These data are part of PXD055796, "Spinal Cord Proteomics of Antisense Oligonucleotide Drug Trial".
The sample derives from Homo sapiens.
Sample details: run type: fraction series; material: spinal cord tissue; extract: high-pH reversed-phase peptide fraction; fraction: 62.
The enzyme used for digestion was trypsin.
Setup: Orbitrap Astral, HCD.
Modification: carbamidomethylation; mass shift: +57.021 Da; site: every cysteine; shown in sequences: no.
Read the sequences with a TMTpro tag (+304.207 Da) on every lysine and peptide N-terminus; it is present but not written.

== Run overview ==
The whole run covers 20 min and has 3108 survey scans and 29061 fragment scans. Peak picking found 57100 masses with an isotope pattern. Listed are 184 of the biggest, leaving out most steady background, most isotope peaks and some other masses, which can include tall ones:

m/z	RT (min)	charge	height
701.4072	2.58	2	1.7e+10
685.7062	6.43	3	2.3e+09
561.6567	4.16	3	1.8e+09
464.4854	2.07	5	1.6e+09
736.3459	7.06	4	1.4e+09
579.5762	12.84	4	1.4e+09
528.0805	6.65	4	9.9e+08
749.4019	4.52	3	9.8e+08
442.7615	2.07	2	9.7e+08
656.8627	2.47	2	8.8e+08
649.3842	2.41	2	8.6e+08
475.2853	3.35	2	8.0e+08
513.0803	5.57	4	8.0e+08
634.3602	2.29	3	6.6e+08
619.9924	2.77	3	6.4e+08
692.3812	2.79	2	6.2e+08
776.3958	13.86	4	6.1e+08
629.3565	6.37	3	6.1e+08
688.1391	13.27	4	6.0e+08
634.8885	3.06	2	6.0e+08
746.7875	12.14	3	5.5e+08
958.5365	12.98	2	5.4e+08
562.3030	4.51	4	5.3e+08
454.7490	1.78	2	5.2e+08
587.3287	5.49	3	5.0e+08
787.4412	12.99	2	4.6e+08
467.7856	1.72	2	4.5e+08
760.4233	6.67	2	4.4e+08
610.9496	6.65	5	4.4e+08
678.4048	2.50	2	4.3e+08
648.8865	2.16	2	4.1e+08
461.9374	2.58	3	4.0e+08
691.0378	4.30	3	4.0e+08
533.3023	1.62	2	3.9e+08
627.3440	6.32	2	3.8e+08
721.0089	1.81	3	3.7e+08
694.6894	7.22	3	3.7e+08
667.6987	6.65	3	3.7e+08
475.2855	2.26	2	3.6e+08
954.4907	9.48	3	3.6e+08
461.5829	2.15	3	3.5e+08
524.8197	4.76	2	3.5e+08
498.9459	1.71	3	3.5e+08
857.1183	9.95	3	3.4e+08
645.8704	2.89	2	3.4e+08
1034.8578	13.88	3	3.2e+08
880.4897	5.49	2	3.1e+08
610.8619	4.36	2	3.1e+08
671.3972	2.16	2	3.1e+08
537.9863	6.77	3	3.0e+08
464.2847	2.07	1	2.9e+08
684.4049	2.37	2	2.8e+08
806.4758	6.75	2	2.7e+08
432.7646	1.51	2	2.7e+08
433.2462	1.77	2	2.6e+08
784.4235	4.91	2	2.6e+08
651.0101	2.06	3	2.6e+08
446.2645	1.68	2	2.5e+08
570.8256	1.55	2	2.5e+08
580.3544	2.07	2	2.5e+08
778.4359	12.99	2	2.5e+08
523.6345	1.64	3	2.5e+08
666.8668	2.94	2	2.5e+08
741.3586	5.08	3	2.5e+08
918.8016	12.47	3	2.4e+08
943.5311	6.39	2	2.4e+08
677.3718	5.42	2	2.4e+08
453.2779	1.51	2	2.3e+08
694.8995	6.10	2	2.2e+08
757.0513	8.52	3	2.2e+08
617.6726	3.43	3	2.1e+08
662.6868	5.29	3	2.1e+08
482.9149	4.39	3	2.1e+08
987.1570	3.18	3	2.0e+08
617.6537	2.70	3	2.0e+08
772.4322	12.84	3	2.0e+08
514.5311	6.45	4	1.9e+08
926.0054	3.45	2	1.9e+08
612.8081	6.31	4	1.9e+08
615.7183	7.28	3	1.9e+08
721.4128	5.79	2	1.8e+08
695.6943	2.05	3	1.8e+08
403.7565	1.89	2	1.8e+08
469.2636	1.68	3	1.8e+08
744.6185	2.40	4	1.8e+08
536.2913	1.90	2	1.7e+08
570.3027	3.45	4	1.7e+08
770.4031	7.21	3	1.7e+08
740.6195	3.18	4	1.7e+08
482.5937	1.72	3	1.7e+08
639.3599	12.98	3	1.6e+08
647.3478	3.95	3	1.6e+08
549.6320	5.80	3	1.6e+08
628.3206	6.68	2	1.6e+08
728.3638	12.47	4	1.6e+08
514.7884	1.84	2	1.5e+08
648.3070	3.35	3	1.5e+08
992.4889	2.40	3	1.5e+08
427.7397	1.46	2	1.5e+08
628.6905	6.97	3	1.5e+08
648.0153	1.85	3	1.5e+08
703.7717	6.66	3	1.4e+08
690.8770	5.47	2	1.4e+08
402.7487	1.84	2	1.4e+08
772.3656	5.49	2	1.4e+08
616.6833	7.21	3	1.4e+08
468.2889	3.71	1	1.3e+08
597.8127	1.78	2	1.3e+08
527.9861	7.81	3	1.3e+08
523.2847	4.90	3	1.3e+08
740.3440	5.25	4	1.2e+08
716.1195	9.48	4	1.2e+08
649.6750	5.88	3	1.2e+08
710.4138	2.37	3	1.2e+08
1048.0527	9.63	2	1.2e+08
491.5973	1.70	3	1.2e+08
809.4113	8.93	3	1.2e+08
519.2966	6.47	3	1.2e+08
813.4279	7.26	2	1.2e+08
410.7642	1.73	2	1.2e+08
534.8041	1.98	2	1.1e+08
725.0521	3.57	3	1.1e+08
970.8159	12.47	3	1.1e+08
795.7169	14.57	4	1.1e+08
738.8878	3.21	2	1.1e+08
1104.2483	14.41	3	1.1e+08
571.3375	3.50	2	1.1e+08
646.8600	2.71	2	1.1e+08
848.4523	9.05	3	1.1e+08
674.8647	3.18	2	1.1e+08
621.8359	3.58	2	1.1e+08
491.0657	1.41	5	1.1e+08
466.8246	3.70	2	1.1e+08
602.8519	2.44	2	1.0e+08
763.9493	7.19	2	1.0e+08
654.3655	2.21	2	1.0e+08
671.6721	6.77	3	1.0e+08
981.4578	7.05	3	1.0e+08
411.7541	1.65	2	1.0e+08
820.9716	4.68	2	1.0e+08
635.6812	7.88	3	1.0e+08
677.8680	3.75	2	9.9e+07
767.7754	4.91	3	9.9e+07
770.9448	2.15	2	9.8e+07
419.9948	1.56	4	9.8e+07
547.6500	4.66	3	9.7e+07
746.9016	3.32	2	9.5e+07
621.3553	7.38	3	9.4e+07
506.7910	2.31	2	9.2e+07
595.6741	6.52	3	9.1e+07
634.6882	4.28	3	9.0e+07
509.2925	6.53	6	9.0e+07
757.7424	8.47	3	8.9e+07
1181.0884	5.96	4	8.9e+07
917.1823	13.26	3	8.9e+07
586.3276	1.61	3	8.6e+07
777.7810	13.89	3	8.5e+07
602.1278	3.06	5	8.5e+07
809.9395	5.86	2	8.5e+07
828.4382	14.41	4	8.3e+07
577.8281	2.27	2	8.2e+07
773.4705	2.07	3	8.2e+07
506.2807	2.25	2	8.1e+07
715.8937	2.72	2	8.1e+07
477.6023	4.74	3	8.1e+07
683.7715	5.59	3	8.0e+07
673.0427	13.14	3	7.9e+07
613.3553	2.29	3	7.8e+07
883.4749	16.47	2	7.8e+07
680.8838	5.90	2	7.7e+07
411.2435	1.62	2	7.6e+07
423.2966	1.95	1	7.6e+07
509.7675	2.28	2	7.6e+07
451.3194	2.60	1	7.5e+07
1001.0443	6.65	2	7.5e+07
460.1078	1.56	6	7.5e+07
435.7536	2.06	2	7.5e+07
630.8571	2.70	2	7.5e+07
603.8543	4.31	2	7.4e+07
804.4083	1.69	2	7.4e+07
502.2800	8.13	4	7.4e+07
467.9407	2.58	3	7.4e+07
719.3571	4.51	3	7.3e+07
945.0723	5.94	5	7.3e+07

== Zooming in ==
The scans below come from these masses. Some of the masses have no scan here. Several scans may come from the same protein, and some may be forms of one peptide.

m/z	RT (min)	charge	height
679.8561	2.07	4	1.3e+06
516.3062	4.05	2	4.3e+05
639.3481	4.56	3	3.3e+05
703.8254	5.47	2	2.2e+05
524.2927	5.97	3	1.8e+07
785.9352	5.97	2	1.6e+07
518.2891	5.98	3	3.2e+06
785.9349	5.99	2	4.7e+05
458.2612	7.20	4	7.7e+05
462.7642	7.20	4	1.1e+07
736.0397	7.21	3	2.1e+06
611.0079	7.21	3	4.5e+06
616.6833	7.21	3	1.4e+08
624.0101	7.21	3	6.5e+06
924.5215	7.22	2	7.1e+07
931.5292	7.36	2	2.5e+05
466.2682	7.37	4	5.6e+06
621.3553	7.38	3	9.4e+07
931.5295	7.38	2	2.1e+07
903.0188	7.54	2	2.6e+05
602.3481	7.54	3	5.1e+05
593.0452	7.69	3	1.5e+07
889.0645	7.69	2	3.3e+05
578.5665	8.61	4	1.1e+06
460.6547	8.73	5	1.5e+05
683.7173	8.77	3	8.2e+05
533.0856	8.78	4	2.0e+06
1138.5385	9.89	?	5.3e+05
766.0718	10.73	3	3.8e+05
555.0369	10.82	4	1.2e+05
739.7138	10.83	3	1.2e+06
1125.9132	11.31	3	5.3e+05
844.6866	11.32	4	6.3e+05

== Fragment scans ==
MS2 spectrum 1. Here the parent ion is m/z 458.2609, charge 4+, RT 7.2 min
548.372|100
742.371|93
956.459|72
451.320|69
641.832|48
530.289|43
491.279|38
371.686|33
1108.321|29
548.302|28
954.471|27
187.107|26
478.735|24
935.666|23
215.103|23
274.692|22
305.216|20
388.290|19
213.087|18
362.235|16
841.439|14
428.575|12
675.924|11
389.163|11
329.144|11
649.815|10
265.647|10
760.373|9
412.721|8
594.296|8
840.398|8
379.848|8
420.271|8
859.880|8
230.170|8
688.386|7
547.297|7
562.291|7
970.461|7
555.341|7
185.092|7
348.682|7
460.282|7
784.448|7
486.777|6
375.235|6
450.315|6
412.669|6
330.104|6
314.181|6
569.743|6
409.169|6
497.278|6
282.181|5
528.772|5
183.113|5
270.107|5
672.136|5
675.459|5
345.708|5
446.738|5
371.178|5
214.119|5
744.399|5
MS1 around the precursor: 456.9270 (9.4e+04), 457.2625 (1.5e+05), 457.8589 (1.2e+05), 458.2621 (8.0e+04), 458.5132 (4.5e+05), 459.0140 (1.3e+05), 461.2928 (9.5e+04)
Ranking: unassigned

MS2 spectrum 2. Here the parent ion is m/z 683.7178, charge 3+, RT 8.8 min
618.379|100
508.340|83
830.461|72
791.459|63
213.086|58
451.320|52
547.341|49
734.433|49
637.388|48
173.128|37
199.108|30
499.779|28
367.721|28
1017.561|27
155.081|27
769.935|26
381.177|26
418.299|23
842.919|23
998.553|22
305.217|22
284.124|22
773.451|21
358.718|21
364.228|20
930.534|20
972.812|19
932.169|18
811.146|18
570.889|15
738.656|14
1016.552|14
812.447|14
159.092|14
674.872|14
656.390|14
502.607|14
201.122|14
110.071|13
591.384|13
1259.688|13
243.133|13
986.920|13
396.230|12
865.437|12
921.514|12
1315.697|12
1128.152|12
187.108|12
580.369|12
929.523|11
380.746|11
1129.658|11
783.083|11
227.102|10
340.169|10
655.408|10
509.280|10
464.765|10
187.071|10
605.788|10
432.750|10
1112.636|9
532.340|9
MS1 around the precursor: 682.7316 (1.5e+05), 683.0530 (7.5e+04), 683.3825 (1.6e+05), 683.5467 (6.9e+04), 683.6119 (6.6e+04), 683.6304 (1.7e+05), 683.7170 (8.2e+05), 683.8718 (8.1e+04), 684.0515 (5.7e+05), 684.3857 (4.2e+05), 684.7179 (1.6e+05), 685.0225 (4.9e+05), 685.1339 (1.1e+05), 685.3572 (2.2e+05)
Ranking:
#1 IEAPDVSLEGPEGK (confidence 99%)
From: Neuroblast differentiation-associated protein AHNAK (AHNAK, Q09666)
Peak identities:
451.320,y1
508.340,y2
637.388,y3
734.433,y4
367.721,y4^2
791.459,y5
396.230,y5^2
418.299,b1
547.341,b2
618.379,b3
830.461,b5
929.523,b6
1016.552,b7
1129.658,b8
1315.697,b10
358.718,y4-H2O^2
773.451,y5-H2O
812.447,b5-H2O
998.553,b7-H2O
155.081,internal-GP
173.128,internal-SL-CO
187.071,internal-EG
187.108,internal-VS
199.108,internal-PE-CO
201.122,internal-SL
213.086,internal-PD
227.102,internal-PE
243.133,internal-LE
284.124,internal-APD

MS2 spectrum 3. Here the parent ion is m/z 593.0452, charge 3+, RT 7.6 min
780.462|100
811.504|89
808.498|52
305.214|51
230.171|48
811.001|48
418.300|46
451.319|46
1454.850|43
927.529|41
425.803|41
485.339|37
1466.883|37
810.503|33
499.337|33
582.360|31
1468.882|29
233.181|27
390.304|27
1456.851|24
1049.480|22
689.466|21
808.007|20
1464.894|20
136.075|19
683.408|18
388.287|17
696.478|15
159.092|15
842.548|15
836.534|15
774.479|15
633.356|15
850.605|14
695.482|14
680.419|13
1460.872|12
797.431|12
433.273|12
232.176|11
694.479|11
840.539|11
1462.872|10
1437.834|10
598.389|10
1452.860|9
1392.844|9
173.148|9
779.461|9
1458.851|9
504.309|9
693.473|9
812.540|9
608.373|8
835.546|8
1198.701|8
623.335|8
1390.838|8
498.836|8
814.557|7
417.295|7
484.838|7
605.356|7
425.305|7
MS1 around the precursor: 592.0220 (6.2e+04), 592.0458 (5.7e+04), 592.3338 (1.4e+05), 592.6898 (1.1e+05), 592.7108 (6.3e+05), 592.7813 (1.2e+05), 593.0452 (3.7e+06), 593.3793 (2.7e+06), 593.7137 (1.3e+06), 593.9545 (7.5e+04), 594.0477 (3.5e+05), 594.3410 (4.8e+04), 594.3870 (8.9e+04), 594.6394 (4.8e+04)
Ranking:
#1 IKFPTMK (confidence 99%)
From: Neuroblast differentiation-associated protein AHNAK (AHNAK, Q09666)
Peak identities:
451.319,y1
582.360,y2
683.408,y3
780.462,y4
927.529,y5
680.419,y6^2
418.300,b1
850.605,b2
425.803,b2^2
499.337,b3^2
598.389,b5^2
417.295,b2-NH3^2
390.304,a1
305.214,tag ion

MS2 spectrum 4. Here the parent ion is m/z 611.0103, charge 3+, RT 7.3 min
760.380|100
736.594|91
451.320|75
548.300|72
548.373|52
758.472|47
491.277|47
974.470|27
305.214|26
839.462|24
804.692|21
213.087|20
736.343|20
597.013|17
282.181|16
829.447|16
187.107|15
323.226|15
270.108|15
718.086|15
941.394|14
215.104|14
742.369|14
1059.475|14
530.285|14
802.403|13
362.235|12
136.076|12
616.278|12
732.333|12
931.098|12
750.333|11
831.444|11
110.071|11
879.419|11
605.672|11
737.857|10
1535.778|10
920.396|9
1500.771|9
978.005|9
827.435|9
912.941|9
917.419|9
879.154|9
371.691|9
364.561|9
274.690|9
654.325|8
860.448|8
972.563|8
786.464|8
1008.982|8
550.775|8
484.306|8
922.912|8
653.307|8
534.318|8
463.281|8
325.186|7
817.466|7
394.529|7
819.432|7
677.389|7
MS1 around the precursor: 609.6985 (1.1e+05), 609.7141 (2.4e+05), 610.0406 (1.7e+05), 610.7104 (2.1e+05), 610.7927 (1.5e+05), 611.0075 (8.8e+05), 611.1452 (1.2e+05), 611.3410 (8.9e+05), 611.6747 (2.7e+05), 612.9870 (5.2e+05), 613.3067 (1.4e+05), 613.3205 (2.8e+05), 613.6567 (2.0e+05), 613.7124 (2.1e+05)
Ranking:
#1 GEGPDVDVN[Ammonia-loss]LPK (confidence 75%)
From: Neuroblast differentiation-associated protein AHNAK (AHNAK, Q09666), if the peptide is right
Peak identities:
451.320,y1
548.373,y2
274.690,y2^2
758.472,y4
972.563,y6
362.235,b1
491.277,b2
548.300,b3
760.380,b5
974.470,b7
530.285,b3-H2O
742.369,b5-H2O
463.281,a2
187.107,internal-DV-CO
213.087,internal-PD
215.104,internal-DV
270.108,internal-GPD
305.214,tag ion

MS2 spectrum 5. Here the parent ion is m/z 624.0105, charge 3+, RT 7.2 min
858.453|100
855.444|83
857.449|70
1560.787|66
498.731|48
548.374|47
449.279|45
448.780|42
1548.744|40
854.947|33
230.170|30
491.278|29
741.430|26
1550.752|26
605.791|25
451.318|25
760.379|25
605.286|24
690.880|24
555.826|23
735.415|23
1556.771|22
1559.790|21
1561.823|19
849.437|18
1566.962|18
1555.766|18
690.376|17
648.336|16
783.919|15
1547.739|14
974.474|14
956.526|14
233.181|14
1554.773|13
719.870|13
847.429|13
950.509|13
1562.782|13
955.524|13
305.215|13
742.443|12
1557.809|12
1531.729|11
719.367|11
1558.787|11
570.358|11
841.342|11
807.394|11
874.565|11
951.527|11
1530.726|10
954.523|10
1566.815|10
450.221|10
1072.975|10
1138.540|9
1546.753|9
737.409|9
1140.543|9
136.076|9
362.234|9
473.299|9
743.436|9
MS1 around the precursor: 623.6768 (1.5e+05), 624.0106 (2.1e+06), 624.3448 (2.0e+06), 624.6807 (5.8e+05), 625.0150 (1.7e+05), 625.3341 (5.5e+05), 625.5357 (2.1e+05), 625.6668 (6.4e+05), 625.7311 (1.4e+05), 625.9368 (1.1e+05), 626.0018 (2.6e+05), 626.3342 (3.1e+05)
Ranking:
#1 GEGPDVDVNLPK plus a sodium ion in place of a proton (+21.982 Da), site not determined (confidence 40%)
From: Neuroblast differentiation-associated protein AHNAK (AHNAK, Q09666), if the peptide is right
Peak identities:
451.318,y1
548.374,y2
874.565,y5
555.826,y7^2
690.376,y10^2
362.234,b1
491.278,b2
760.379,b5
305.215,tag ion
690.880,y10^2 iso1

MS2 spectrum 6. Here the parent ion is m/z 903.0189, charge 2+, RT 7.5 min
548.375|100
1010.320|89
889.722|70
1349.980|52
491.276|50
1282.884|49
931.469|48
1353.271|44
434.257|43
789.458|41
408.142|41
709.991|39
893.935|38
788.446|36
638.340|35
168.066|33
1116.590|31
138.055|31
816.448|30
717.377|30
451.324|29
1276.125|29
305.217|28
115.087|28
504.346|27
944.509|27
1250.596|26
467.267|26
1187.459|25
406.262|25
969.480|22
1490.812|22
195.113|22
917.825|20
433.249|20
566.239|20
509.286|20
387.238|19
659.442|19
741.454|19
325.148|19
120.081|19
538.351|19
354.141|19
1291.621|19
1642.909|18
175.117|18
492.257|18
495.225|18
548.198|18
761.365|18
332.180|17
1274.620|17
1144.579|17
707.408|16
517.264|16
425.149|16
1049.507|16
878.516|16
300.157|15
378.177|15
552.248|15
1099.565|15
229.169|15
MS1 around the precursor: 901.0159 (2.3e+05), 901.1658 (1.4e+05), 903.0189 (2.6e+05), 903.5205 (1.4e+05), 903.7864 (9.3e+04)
Ranking:
#1 EGPEVDVNLPK (confidence 99%)
From: Neuroblast differentiation-associated protein AHNAK (AHNAK, Q09666)
Peak identities:
451.324,y1
548.375,y2
434.257,b1
491.276,b2
717.377,b4
816.448,b5
931.469,b6
1144.579,b8
406.262,a1
788.446,a5
1116.590,a8
305.217,tag ion

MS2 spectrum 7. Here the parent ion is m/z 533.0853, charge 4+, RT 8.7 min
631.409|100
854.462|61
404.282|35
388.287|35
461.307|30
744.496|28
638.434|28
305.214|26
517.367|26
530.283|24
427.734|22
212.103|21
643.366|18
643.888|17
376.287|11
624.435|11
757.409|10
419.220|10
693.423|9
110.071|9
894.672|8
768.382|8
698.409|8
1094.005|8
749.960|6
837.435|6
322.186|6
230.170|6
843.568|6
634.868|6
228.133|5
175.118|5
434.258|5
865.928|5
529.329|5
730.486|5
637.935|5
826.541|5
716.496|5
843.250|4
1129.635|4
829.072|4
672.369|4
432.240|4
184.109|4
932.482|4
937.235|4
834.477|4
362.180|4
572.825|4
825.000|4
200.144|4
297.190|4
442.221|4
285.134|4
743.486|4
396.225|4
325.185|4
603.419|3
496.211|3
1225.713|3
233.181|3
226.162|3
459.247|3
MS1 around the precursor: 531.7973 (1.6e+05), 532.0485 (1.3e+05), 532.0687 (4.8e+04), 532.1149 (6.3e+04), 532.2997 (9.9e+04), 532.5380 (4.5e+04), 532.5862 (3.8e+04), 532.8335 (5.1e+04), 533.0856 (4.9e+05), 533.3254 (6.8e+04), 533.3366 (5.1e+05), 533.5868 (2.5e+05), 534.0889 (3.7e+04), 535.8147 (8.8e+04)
Ranking:
#1 VLNIVKPNIAHFR (confidence 99%)
From: Phosphatidate cytidylyltransferase, mitochondrial (TAMM41, Q96BW9)
Peak identities:
175.118,y1
322.186,y2
459.247,y3
530.283,y4
643.366,y5
757.409,y6
854.462,y7
427.734,y7^2
643.888,y8^2
693.423,y9^2
749.960,y10^2
404.282,b1
517.367,b2
631.409,b3
744.496,b4
843.568,b5
638.434,b6^2
442.221,y3-NH3
837.435,y7-NH3
419.220,y7-NH3^2
826.541,b5-NH3
376.287,a1
603.419,a3
716.496,a4
184.109,internal-PN-CO
212.103,internal-PN
228.133,internal-LN
285.134,internal-HF
325.185,internal-PNI
396.225,internal-PNIA
110.071,imm. H
305.214,tag ion

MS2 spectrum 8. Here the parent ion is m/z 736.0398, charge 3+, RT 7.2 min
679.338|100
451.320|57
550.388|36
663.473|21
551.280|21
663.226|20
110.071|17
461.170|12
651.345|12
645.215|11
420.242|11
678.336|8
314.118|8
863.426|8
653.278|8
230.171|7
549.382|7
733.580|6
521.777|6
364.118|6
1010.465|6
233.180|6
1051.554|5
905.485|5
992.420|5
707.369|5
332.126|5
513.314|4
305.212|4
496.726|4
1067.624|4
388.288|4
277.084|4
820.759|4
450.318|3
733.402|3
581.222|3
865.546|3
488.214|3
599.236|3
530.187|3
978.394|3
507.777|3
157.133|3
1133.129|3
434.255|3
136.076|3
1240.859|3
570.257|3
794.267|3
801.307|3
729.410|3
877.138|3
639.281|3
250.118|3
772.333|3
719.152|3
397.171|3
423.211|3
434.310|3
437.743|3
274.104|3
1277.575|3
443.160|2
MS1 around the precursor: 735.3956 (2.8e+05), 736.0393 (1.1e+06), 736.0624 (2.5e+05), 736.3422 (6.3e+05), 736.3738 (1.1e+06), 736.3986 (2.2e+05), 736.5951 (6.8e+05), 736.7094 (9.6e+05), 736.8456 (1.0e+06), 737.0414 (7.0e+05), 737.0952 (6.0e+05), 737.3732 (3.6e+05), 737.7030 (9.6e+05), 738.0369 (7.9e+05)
Ranking:
#1 DMQPSM[Oxidation]ESDMALVK (confidence 99%)
From: Microtubule-associated protein 4 (MAP4, P27816)
Peak identities:
451.320,y1
550.388,y2
663.473,y3
865.546,y5
1067.624,y7
420.242,b1
551.280,b2
679.338,b3
863.426,b5
1010.465,b6
651.345,a3
277.084,internal-M[Oxidation]E
314.118,internal-PSM[Oxidation]-H2O
332.126,internal-PSM[Oxidation]
364.118,internal-SM[Oxidation]E
461.170,internal-PSM[Oxidation]E
663.226,internal-PSM[Oxidation]ESD
305.212,tag ion

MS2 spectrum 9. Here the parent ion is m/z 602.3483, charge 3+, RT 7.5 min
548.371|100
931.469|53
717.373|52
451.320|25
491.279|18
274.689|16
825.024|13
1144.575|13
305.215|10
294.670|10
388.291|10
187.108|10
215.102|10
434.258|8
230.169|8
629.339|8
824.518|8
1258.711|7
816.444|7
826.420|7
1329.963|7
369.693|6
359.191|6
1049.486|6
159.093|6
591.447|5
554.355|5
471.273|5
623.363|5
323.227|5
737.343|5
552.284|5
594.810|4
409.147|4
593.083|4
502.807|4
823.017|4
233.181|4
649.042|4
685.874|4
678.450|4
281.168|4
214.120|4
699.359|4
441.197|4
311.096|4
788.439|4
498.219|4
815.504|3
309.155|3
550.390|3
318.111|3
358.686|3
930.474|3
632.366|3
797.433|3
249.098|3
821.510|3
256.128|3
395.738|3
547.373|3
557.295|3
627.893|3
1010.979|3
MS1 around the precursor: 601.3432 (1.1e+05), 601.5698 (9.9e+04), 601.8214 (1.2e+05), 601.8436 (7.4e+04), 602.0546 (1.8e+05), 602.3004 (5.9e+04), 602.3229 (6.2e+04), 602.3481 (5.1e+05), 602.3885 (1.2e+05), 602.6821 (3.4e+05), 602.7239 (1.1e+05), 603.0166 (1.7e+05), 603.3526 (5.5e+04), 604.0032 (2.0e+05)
The same neutral mass as scan 6, at another charge and at about the same time. Shared peaks include that scan's b1, b2, b4, b5, b6, b8, y1 and y2.
Ranking:
#1 EGPEVDVNLPK (confidence 99%)
From: Neuroblast differentiation-associated protein AHNAK (AHNAK, Q09666)
Peak identities:
451.320,y1
548.371,y2
274.689,y2^2
434.258,b1
491.279,b2
717.373,b4
816.444,b5
931.469,b6
1144.575,b8
699.359,b4-H2O
187.108,internal-VD-CO
214.120,internal-VN
215.102,internal-VD
441.197,internal-PEVD
305.215,tag ion

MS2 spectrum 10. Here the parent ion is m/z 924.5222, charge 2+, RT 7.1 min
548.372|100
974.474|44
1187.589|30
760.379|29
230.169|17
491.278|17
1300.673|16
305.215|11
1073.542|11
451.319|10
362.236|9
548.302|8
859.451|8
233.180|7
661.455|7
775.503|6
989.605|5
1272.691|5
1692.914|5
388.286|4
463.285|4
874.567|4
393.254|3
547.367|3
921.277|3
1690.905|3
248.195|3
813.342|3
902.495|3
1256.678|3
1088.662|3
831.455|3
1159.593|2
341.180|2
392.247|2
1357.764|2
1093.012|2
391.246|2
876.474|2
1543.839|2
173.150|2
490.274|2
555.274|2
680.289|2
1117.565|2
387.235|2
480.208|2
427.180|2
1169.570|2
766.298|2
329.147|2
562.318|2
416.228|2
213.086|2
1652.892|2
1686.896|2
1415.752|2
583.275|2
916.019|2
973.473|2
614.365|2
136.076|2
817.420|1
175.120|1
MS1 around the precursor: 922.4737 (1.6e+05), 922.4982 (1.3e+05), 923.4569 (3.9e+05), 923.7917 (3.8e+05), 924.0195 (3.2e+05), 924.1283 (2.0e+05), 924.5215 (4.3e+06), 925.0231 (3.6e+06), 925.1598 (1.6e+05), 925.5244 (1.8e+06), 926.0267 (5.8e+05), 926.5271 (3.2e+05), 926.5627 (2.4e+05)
Ranking:
#1 GEGPDVDVNLPK (confidence 99%)
From: Neuroblast differentiation-associated protein AHNAK (AHNAK, Q09666)
Peak identities:
451.319,y1
548.372,y2
661.455,y3
775.503,y4
874.567,y5
1088.662,y7
1357.764,y10
362.236,b1
491.278,b2
548.302,b3
760.379,b5
859.451,b6
974.474,b7
1073.542,b8
1187.589,b9
1300.673,b10
1169.570,b9-H2O
463.285,a2
831.455,a6
1159.593,a9
213.086,internal-PD
329.147,internal-DVN
427.180,internal-PDVD
305.215,tag ion

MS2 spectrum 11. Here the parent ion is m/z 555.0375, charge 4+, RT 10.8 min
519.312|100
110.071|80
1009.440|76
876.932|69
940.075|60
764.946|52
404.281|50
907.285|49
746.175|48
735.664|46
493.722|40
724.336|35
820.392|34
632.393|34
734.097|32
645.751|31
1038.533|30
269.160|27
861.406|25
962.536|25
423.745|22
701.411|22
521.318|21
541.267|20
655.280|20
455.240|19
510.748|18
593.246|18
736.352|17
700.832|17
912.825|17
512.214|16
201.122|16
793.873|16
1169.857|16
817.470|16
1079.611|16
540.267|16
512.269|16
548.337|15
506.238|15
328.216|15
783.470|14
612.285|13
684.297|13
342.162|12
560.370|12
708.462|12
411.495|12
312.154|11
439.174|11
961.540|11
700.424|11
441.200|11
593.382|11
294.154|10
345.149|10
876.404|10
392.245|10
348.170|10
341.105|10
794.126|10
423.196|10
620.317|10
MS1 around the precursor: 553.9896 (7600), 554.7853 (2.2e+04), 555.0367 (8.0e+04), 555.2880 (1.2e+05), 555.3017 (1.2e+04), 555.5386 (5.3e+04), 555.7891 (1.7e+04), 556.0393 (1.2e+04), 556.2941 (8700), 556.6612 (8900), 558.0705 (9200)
Ranking:
#1 VDINAPDVEVHGPDWHL (confidence 99%)
From: Neuroblast differentiation-associated protein AHNAK (AHNAK, Q09666)
Peak identities:
269.160,y2
455.240,y3
724.336,y6
861.406,y7
700.832,y12^2
736.352,y13^2
404.281,b1
519.312,b2
632.393,b3
817.470,b5
294.154,internal-VHG
312.154,internal-PDV
423.196,internal-EVHG
439.174,internal-DWH
441.200,internal-PDVE
540.267,internal-PDVEV
110.071,imm. H

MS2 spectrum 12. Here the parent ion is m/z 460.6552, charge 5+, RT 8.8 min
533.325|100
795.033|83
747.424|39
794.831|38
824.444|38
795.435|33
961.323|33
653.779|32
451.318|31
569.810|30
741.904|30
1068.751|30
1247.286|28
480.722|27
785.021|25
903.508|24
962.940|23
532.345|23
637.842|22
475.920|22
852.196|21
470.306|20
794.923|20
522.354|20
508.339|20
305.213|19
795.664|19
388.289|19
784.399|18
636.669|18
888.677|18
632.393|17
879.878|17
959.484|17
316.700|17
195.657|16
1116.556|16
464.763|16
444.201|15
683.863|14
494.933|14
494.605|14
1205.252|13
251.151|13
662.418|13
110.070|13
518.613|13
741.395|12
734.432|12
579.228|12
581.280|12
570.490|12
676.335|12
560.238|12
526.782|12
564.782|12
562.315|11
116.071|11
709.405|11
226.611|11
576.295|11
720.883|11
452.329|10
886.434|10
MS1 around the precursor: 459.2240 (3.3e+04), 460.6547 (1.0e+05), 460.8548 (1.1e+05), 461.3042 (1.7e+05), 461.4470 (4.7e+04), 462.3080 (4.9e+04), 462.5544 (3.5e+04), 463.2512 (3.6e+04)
Ranking:
#1 IDVDAPDIDIHGPDAK (confidence 99%)
From: Neuroblast differentiation-associated protein AHNAK (AHNAK, Q09666)
Peak identities:
451.318,y1
522.354,y2
734.432,y4
464.763,y6^2
741.395,y11^2
494.605,y11^3
533.325,b2
632.393,b3
747.424,b4
569.810,y8-H2O^2
683.863,y10-H2O^2
110.070,imm. H
305.213,tag ion

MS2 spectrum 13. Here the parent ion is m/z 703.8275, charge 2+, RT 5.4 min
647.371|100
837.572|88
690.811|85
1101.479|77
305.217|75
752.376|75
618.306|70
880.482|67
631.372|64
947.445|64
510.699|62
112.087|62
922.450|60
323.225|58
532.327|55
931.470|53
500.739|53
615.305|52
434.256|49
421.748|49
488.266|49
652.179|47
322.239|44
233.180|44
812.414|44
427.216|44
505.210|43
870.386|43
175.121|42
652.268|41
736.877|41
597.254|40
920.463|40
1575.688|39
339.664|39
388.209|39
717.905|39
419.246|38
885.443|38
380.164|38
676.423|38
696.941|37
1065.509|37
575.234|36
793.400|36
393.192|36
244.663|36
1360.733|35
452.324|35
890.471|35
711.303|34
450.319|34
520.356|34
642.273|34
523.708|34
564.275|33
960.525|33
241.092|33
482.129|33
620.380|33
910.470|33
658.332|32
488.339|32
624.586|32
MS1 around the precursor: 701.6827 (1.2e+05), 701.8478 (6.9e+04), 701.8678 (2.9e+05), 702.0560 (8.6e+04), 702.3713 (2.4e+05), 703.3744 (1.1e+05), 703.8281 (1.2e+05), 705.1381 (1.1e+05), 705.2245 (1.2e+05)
Ranking: no reliable match

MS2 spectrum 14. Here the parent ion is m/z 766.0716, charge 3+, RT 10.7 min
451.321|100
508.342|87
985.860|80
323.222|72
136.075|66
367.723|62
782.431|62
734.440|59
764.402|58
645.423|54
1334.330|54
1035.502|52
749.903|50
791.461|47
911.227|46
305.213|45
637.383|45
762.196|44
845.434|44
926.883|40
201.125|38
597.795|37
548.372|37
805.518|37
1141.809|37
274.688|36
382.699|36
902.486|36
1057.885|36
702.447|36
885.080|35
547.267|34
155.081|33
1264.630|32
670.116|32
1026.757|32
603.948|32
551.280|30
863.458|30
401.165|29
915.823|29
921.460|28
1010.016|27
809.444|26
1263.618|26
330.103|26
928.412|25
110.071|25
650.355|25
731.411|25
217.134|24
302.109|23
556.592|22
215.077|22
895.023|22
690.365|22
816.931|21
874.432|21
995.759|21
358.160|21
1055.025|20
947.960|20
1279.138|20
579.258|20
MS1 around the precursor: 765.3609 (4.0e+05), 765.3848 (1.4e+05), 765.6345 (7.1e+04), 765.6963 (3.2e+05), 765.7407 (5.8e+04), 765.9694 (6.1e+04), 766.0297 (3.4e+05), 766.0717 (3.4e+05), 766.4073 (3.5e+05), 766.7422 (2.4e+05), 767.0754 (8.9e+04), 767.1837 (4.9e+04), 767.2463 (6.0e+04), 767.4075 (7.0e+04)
Ranking:
#1 MDVNVGDIDIEGPEGK (confidence 99%)
From: Neuroblast differentiation-associated protein AHNAK (AHNAK, Q09666)
Peak identities:
451.321,y1
508.342,y2
637.383,y3
734.440,y4
367.723,y4^2
791.461,y5
551.280,b2
650.355,b3
764.402,b4
863.458,b5
1035.502,b7
1263.618,b9
845.434,b5-H2O
902.486,b6-H2O
358.160,internal-DIE
401.165,internal-GDID
305.213,tag ion
1264.630,b9 iso1

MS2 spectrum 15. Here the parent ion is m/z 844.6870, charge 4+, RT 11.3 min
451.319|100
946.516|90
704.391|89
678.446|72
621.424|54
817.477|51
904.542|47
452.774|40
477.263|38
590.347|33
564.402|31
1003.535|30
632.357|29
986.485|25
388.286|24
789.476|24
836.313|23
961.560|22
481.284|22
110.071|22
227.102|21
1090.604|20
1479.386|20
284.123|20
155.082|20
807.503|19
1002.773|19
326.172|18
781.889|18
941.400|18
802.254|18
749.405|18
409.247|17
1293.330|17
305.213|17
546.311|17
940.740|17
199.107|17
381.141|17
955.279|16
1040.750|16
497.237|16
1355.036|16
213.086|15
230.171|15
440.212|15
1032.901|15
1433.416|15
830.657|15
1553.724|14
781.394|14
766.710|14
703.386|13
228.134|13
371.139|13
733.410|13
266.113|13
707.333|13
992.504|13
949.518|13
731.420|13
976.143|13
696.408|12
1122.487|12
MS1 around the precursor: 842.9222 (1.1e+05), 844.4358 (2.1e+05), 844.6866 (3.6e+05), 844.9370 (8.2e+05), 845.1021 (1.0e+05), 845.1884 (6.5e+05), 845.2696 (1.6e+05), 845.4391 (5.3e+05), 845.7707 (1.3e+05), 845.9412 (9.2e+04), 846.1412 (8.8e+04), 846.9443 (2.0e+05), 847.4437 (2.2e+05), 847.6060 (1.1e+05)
Ranking:
#1 GDINIEGPSM[Oxidation]NIEGPDLNVEGPEGGLK (confidence 99%)
From: Neuroblast differentiation-associated protein AHNAK (AHNAK, Q09666)
Peak identities:
451.319,y1
564.402,y2
621.424,y3
678.446,y4
904.542,y6
452.774,y6^2
961.560,y7
481.284,y7^2
1090.604,y8
477.263,b2
590.347,b3
704.391,b4
817.477,b5
946.516,b6
1003.535,b7
789.476,y5-H2O
155.082,internal-GP
199.107,internal-PE-CO
213.086,internal-PD
227.102,internal-PE
228.134,internal-IN
266.113,internal-EGP-H2O
284.123,internal-EGP
326.172,internal-PDL
440.212,internal-PDLN
305.213,tag ion

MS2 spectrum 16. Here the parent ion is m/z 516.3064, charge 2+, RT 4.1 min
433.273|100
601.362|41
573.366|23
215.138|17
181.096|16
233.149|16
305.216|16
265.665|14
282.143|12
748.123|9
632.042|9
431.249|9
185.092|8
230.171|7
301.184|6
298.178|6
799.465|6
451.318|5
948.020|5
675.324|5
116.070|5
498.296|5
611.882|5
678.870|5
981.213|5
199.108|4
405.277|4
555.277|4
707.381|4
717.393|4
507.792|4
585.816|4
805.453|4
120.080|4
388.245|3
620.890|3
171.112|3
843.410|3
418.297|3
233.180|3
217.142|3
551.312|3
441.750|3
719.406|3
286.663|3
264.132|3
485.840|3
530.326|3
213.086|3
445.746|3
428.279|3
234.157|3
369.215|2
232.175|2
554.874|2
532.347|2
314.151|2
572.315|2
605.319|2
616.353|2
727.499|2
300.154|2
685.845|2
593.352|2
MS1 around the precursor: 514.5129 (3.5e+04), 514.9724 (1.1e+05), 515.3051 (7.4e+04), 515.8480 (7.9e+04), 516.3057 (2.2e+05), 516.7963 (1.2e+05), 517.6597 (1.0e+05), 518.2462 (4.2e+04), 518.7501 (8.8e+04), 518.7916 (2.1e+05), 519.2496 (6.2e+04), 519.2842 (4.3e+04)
Ranking:
#1 QPAPTTI (confidence 65%)
From: Microtubule-associated protein 4 (MAP4, P27816), if the peptide is right
Peak identities:
233.149,y2
431.249,y4
433.273,b1
530.326,b2
601.362,b3
799.465,b5
215.138,y2-H2O
405.277,a1
573.366,a3
507.792,precursor-NH3^2
171.112,internal-PT-CO
181.096,internal-PT-H2O
199.108,internal-PT
282.143,internal-PTT-H2O
300.154,internal-PTT
305.216,tag ion

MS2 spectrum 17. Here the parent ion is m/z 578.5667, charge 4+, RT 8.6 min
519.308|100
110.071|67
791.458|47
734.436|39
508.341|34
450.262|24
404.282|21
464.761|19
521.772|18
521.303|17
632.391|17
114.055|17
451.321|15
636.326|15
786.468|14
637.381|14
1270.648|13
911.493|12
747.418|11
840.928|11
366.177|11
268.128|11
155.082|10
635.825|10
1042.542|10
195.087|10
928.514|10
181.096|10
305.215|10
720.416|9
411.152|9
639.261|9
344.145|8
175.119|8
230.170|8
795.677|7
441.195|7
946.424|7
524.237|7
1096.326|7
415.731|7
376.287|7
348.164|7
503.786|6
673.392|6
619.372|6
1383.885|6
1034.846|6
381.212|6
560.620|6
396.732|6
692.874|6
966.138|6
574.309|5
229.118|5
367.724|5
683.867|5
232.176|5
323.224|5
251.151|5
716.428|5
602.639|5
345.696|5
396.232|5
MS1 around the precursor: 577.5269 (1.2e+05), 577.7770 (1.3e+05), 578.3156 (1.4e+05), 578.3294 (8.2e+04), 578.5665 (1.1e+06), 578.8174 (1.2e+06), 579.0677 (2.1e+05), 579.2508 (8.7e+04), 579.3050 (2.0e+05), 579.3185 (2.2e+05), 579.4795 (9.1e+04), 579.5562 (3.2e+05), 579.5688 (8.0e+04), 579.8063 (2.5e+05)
Ranking:
#1 VDIDT[Dehydrated]PDIDIHGPEGK (confidence 80%)
#2 VDIDTPD[Dehydrated]IDIHGPEGK (confidence 10%)
The fragments leave the site open.
From: Neuroblast differentiation-associated protein AHNAK (AHNAK, Q09666)
Peak identities (first sequence):
451.321,y1
508.341,y2
637.381,y3
734.436,y4
367.724,y4^2
791.458,y5
396.232,y5^2
928.514,y6
464.761,y6^2
521.303,y7^2
692.874,y10^2
560.620,y13^3
404.282,b1
519.308,b2
632.391,b3
747.418,b4
1042.542,b7
1270.648,b9
619.372,y3-H2O
716.428,y4-H2O
911.493,y6-NH3
683.867,y10-H2O^2
376.287,a1
574.309,precursor-NH3^4
155.082,internal-GP
181.096,internal-T[Dehydrated]P
195.087,internal-HG
229.118,internal-DI
251.151,internal-IH
344.145,internal-DID
366.177,internal-DIH
411.152,internal-DT[Dehydrated]PD
441.195,internal-PDID
110.071,imm. H
305.215,tag ion

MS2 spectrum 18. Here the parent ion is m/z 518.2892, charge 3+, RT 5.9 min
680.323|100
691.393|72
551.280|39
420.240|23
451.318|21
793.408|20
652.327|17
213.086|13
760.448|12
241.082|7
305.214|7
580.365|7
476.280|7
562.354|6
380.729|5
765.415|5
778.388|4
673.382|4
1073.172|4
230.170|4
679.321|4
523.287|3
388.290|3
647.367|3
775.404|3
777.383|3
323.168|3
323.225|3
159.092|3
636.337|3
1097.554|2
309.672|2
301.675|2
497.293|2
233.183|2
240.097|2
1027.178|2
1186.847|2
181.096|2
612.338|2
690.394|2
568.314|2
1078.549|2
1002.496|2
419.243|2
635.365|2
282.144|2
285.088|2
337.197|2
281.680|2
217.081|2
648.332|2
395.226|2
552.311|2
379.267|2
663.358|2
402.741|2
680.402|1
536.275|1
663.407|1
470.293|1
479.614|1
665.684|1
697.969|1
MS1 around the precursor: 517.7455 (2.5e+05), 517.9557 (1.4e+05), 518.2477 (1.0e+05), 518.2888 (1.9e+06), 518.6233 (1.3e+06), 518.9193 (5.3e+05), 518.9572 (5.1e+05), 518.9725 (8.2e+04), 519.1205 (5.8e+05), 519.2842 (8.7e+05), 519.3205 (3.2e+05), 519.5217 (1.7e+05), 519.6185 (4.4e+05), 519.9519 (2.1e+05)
Ranking:
#1 DMELPT[Dehydrated]EK (confidence 85%)
#2 DMELPTE[Dehydrated]K (confidence 5%)
The fragments leave the site open.
From: Microtubule-associated protein 4 (MAP4, P27816)
Peak identities (first sequence):
451.318,y1
580.365,y2
760.448,y4
380.729,y4^2
420.240,b1
551.280,b2
680.323,b3
793.408,b4
562.354,y2-H2O
281.680,y2-H2O^2
775.404,b4-H2O
523.287,a2
652.327,a3
765.415,a4
181.096,internal-PT[Dehydrated]
213.086,internal-T[Dehydrated]E
305.214,tag ion

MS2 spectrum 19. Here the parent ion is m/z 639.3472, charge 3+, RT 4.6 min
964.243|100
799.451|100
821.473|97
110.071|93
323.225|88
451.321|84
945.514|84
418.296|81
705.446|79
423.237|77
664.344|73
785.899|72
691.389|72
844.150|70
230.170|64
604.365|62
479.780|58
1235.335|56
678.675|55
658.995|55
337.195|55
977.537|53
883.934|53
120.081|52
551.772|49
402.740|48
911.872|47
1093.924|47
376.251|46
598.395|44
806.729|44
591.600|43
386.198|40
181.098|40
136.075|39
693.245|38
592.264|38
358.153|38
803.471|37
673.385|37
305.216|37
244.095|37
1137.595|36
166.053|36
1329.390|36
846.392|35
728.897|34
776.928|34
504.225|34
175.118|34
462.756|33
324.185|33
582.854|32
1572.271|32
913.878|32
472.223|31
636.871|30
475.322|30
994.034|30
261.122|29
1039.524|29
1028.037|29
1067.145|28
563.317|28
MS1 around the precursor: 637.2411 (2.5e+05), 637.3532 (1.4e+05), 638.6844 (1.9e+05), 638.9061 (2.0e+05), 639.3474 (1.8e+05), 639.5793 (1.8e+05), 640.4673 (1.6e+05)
Ranking:
#1 AVESLM[Oxidation]AANEEK (confidence 50%)
From: Liprin-beta-1 (PPFIBP1, Q86W92), if the peptide is right
Peak identities:
451.321,y1
376.251,b1
475.322,b2
604.365,b3
691.389,b4
673.385,b4-H2O
305.216,tag ion

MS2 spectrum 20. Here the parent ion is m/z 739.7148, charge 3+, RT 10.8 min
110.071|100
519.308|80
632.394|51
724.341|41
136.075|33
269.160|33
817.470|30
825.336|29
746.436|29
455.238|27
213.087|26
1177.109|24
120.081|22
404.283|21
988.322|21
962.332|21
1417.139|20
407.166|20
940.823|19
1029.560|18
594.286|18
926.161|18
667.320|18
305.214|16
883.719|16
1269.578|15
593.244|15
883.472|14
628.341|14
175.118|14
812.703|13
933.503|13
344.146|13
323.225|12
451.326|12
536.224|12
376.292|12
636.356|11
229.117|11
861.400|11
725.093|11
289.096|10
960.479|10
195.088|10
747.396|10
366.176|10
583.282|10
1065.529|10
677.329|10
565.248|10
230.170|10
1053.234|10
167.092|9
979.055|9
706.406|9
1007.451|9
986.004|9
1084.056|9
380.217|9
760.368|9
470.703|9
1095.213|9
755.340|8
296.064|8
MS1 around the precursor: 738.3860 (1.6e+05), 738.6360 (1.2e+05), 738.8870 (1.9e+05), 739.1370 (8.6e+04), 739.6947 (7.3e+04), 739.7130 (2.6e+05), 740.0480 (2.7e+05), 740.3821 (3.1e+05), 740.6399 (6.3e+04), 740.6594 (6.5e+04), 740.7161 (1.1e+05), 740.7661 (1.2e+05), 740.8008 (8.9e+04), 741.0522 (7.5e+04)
The same neutral mass as scan 11, at another charge and at about the same time. The peaks in common include that scan's b1, b2, b3, b5, y2, y3, y6 and y7.
Ranking:
#1 VDINAPDVEVHGPDWHL (confidence 99%)
From: Neuroblast differentiation-associated protein AHNAK (AHNAK, Q09666)
Peak identities:
269.160,y2
455.238,y3
667.320,y5
724.341,y6
861.400,y7
960.479,y8
404.283,b1
519.308,b2
632.394,b3
746.436,b4
817.470,b5
1029.560,b7
747.396,b11^2
376.292,a1
167.092,internal-HG-CO
195.088,internal-HG
213.087,internal-PD
229.117,internal-DI
344.146,internal-DVE
366.176,internal-EVH
407.166,internal-HGPD
536.224,internal-PDWH
677.329,internal-PDVEVH
110.071,imm. H
305.214,tag ion

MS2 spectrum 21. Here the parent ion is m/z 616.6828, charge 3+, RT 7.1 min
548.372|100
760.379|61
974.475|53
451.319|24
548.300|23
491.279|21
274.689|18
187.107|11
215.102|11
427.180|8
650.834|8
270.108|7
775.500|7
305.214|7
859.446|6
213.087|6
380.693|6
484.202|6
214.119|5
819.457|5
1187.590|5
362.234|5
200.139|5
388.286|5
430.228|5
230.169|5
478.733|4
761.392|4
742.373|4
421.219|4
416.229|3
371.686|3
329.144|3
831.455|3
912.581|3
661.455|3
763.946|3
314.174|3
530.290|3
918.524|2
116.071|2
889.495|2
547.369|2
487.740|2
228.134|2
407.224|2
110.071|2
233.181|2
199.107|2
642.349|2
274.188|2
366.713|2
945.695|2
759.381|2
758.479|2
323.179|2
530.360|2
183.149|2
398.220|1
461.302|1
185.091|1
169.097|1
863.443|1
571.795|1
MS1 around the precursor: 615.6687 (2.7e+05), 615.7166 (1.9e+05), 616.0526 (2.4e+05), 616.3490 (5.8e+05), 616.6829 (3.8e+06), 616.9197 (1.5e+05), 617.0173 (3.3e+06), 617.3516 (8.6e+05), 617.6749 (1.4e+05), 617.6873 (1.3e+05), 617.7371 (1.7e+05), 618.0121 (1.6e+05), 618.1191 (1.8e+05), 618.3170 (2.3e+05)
The same neutral mass as scan 10, at another charge and at about the same time. Shared peaks include scan 10's b5, b6, b7, b9, y1, y2, y3 and y4.
Ranking:
#1 GEGPDVDVNLPK (confidence 99%)
From: Neuroblast differentiation-associated protein AHNAK (AHNAK, Q09666)
Peak identities:
451.319,y1
548.372,y2
274.689,y2^2
661.455,y3
775.500,y4
362.234,b1
491.279,b2
548.300,b3
760.379,b5
859.446,b6
974.475,b7
1187.590,b9
530.360,y2-H2O
758.479,y4-NH3
530.290,b3-H2O
742.373,b5-H2O
831.455,a6
185.091,internal-PD-CO
187.107,internal-DV-CO
200.139,internal-NL-CO
213.087,internal-PD
214.119,internal-VN
215.102,internal-DV
228.134,internal-NL
270.108,internal-GPD
329.144,internal-DVN
427.180,internal-PDVD
305.214,tag ion

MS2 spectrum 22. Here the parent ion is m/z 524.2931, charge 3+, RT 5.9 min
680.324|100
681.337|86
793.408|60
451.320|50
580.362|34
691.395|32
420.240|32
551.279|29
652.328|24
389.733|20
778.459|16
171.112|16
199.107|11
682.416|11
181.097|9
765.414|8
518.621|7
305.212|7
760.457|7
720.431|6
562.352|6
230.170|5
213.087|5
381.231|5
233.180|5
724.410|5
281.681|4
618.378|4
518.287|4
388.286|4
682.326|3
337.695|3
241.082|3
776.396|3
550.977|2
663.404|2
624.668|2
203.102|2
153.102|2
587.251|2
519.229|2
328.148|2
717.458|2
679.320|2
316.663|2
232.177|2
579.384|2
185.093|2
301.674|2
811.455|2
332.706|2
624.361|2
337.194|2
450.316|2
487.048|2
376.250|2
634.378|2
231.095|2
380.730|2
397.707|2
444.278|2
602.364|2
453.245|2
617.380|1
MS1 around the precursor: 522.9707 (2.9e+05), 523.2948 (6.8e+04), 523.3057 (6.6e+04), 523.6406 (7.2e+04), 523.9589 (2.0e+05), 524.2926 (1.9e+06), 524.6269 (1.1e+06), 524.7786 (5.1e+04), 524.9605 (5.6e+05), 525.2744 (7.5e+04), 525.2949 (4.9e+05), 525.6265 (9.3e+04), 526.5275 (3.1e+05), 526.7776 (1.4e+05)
Relative to scan 18, the neutral mass is about 18.01 Da heavier. The peaks in common include scan 18's b1, b2, b3, b4, y1 and y2. Moved by the same mass, divided by the ion's charge: that scan's y4 to 778.459, y4^2 to 389.733.
Ranking:
#1 DMELPTEK (confidence 99%)
From: Microtubule-associated protein 4 (MAP4, P27816)
Peak identities:
451.320,y1
580.362,y2
778.459,y4
389.733,y4^2
420.240,b1
551.279,b2
680.324,b3
793.408,b4
562.352,y2-H2O
281.681,y2-H2O^2
663.404,y3-H2O
760.457,y4-H2O
380.730,y4-H2O^2
652.328,a3
765.414,a4
518.287,precursor-H2O^3
518.621,precursor-NH3^3
171.112,internal-PT-CO
181.097,internal-PT-H2O
199.107,internal-PT
203.102,internal-TE-CO
213.087,internal-TE-H2O
231.095,internal-TE
328.148,internal-PTE
305.212,tag ion

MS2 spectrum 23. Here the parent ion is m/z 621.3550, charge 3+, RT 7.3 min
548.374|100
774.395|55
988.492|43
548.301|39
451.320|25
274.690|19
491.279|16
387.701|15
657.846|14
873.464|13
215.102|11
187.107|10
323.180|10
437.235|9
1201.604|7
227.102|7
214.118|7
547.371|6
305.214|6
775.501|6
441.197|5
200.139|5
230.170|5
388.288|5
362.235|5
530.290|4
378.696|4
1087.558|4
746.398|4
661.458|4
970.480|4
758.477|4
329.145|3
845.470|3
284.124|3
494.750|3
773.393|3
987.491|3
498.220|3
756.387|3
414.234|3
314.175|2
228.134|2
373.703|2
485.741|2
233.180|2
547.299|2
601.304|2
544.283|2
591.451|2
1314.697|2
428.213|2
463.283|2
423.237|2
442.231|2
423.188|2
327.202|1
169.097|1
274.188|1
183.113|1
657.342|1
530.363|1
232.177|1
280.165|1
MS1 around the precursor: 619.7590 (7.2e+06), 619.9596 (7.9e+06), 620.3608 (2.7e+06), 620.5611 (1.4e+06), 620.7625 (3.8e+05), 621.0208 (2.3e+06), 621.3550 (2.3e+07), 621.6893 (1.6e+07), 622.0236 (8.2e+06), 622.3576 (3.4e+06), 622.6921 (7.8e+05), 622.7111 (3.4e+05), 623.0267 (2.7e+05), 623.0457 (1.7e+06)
Relative to scan 6, the neutral mass is about 57.02 Da heavier. Recurring here: that scan's y1 and y2. Moved by the same mass: scan 6's b1 to 491.279 (b2 here), b2 to 548.301 (b3 here), b4 to 774.395 (b5 here), b5 to 873.464 (b6 here), b6 to 988.492 (b7 here).
Ranking:
#1 GEGPEVDVNLPK (confidence 99%)
From: Neuroblast differentiation-associated protein AHNAK (AHNAK, Q09666)
Peak identities:
451.320,y1
548.374,y2
274.690,y2^2
661.458,y3
775.501,y4
362.235,b1
491.279,b2
548.301,b3
774.395,b5
873.464,b6
988.492,b7
1087.558,b8
1201.604,b9
1314.697,b10
530.363,y2-H2O
758.477,y4-NH3
530.290,b3-H2O
756.387,b5-H2O
970.480,b7-H2O
463.283,a2
746.398,a5
845.470,a6
187.107,internal-VD-CO
200.139,internal-NL-CO
214.118,internal-VN
215.102,internal-VD
227.102,internal-PE
228.134,internal-NL
284.124,internal-EGP
327.202,internal-VNL
329.145,internal-DVN
428.213,internal-VDVN
441.197,internal-PEVD
442.231,internal-DVNL
305.214,tag ion

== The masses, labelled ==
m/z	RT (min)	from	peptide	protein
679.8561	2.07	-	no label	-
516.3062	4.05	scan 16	QPAPTTI (uncertain)	MAP4, if the peptide is right
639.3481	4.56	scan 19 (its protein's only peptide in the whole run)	AVESLM[Oxidation]AANEEK (uncertain)	PPFIBP1, if the peptide is right (rests on one peptide)
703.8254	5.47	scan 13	no label	-
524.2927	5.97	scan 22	DMELPTEK	MAP4
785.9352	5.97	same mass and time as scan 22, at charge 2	DMELPTEK	MAP4
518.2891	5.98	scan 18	DMELPT[Dehydrated]EK (site uncertain)	MAP4
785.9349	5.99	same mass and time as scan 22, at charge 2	DMELPTEK	MAP4
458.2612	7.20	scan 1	no label	-
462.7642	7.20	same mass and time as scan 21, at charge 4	GEGPDVDVNLPK	AHNAK
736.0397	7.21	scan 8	DMQPSM[Oxidation]ESDMALVK	MAP4
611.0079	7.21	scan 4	GEGPDVDVN[Ammonia-loss]LPK (uncertain)	AHNAK, if the peptide is right
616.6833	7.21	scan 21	GEGPDVDVNLPK	AHNAK
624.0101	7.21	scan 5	GEGPDVDVNLPK with a sodium ion in place of a proton (+21.982 Da) (unlocalised) (only a guess)	AHNAK, if the peptide is right
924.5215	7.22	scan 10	GEGPDVDVNLPK	AHNAK
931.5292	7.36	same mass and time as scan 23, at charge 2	GEGPEVDVNLPK	AHNAK
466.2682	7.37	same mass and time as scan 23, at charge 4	GEGPEVDVNLPK	AHNAK
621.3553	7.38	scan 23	GEGPEVDVNLPK	AHNAK
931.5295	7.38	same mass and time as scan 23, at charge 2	GEGPEVDVNLPK	AHNAK
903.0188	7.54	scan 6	EGPEVDVNLPK	AHNAK
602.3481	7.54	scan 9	EGPEVDVNLPK	AHNAK
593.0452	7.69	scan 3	IKFPTMK	AHNAK
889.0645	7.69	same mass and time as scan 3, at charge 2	IKFPTMK	AHNAK
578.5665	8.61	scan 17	VDIDT[Dehydrated]PDIDIHGPEGK (site uncertain)	AHNAK
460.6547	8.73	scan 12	IDVDAPDIDIHGPDAK	AHNAK
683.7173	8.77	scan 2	IEAPDVSLEGPEGK	AHNAK
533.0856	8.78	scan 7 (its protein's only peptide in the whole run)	VLNIVKPNIAHFR	TAMM41 (rests on one peptide)
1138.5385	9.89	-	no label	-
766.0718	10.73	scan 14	MDVNVGDIDIEGPEGK	AHNAK
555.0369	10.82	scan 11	VDINAPDVEVHGPDWHL	AHNAK
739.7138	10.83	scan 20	VDINAPDVEVHGPDWHL	AHNAK
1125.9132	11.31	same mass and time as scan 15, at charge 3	GDINIEGPSM[Oxidation]NIEGPDLNVEGPEGGLK	AHNAK
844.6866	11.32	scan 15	GDINIEGPSM[Oxidation]NIEGPDLNVEGPEGGLK	AHNAK

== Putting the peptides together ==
- Scans 2, 3, 6, 9, 10, 11, 12, 14, 15, 17, 20, 21 and 23: 10 peptides of Neuroblast differentiation-associated protein AHNAK (AHNAK, Q09666). These scans cover residues 304-310, 765-775, 1141-1152, 1164-1177, 1492-1508, 1620-1635, 2781-2792, 3260-3275, 3501-3527 and 4096-4111 of its 5890 residues. Scans 4 and 5 may belong here too.
- Scans 8, 18 and 22: 2 peptides of Microtubule-associated protein 4 (MAP4, P27816). These scans cover residues 291-312 of its 1152 residues. Scan 16 may belong here too.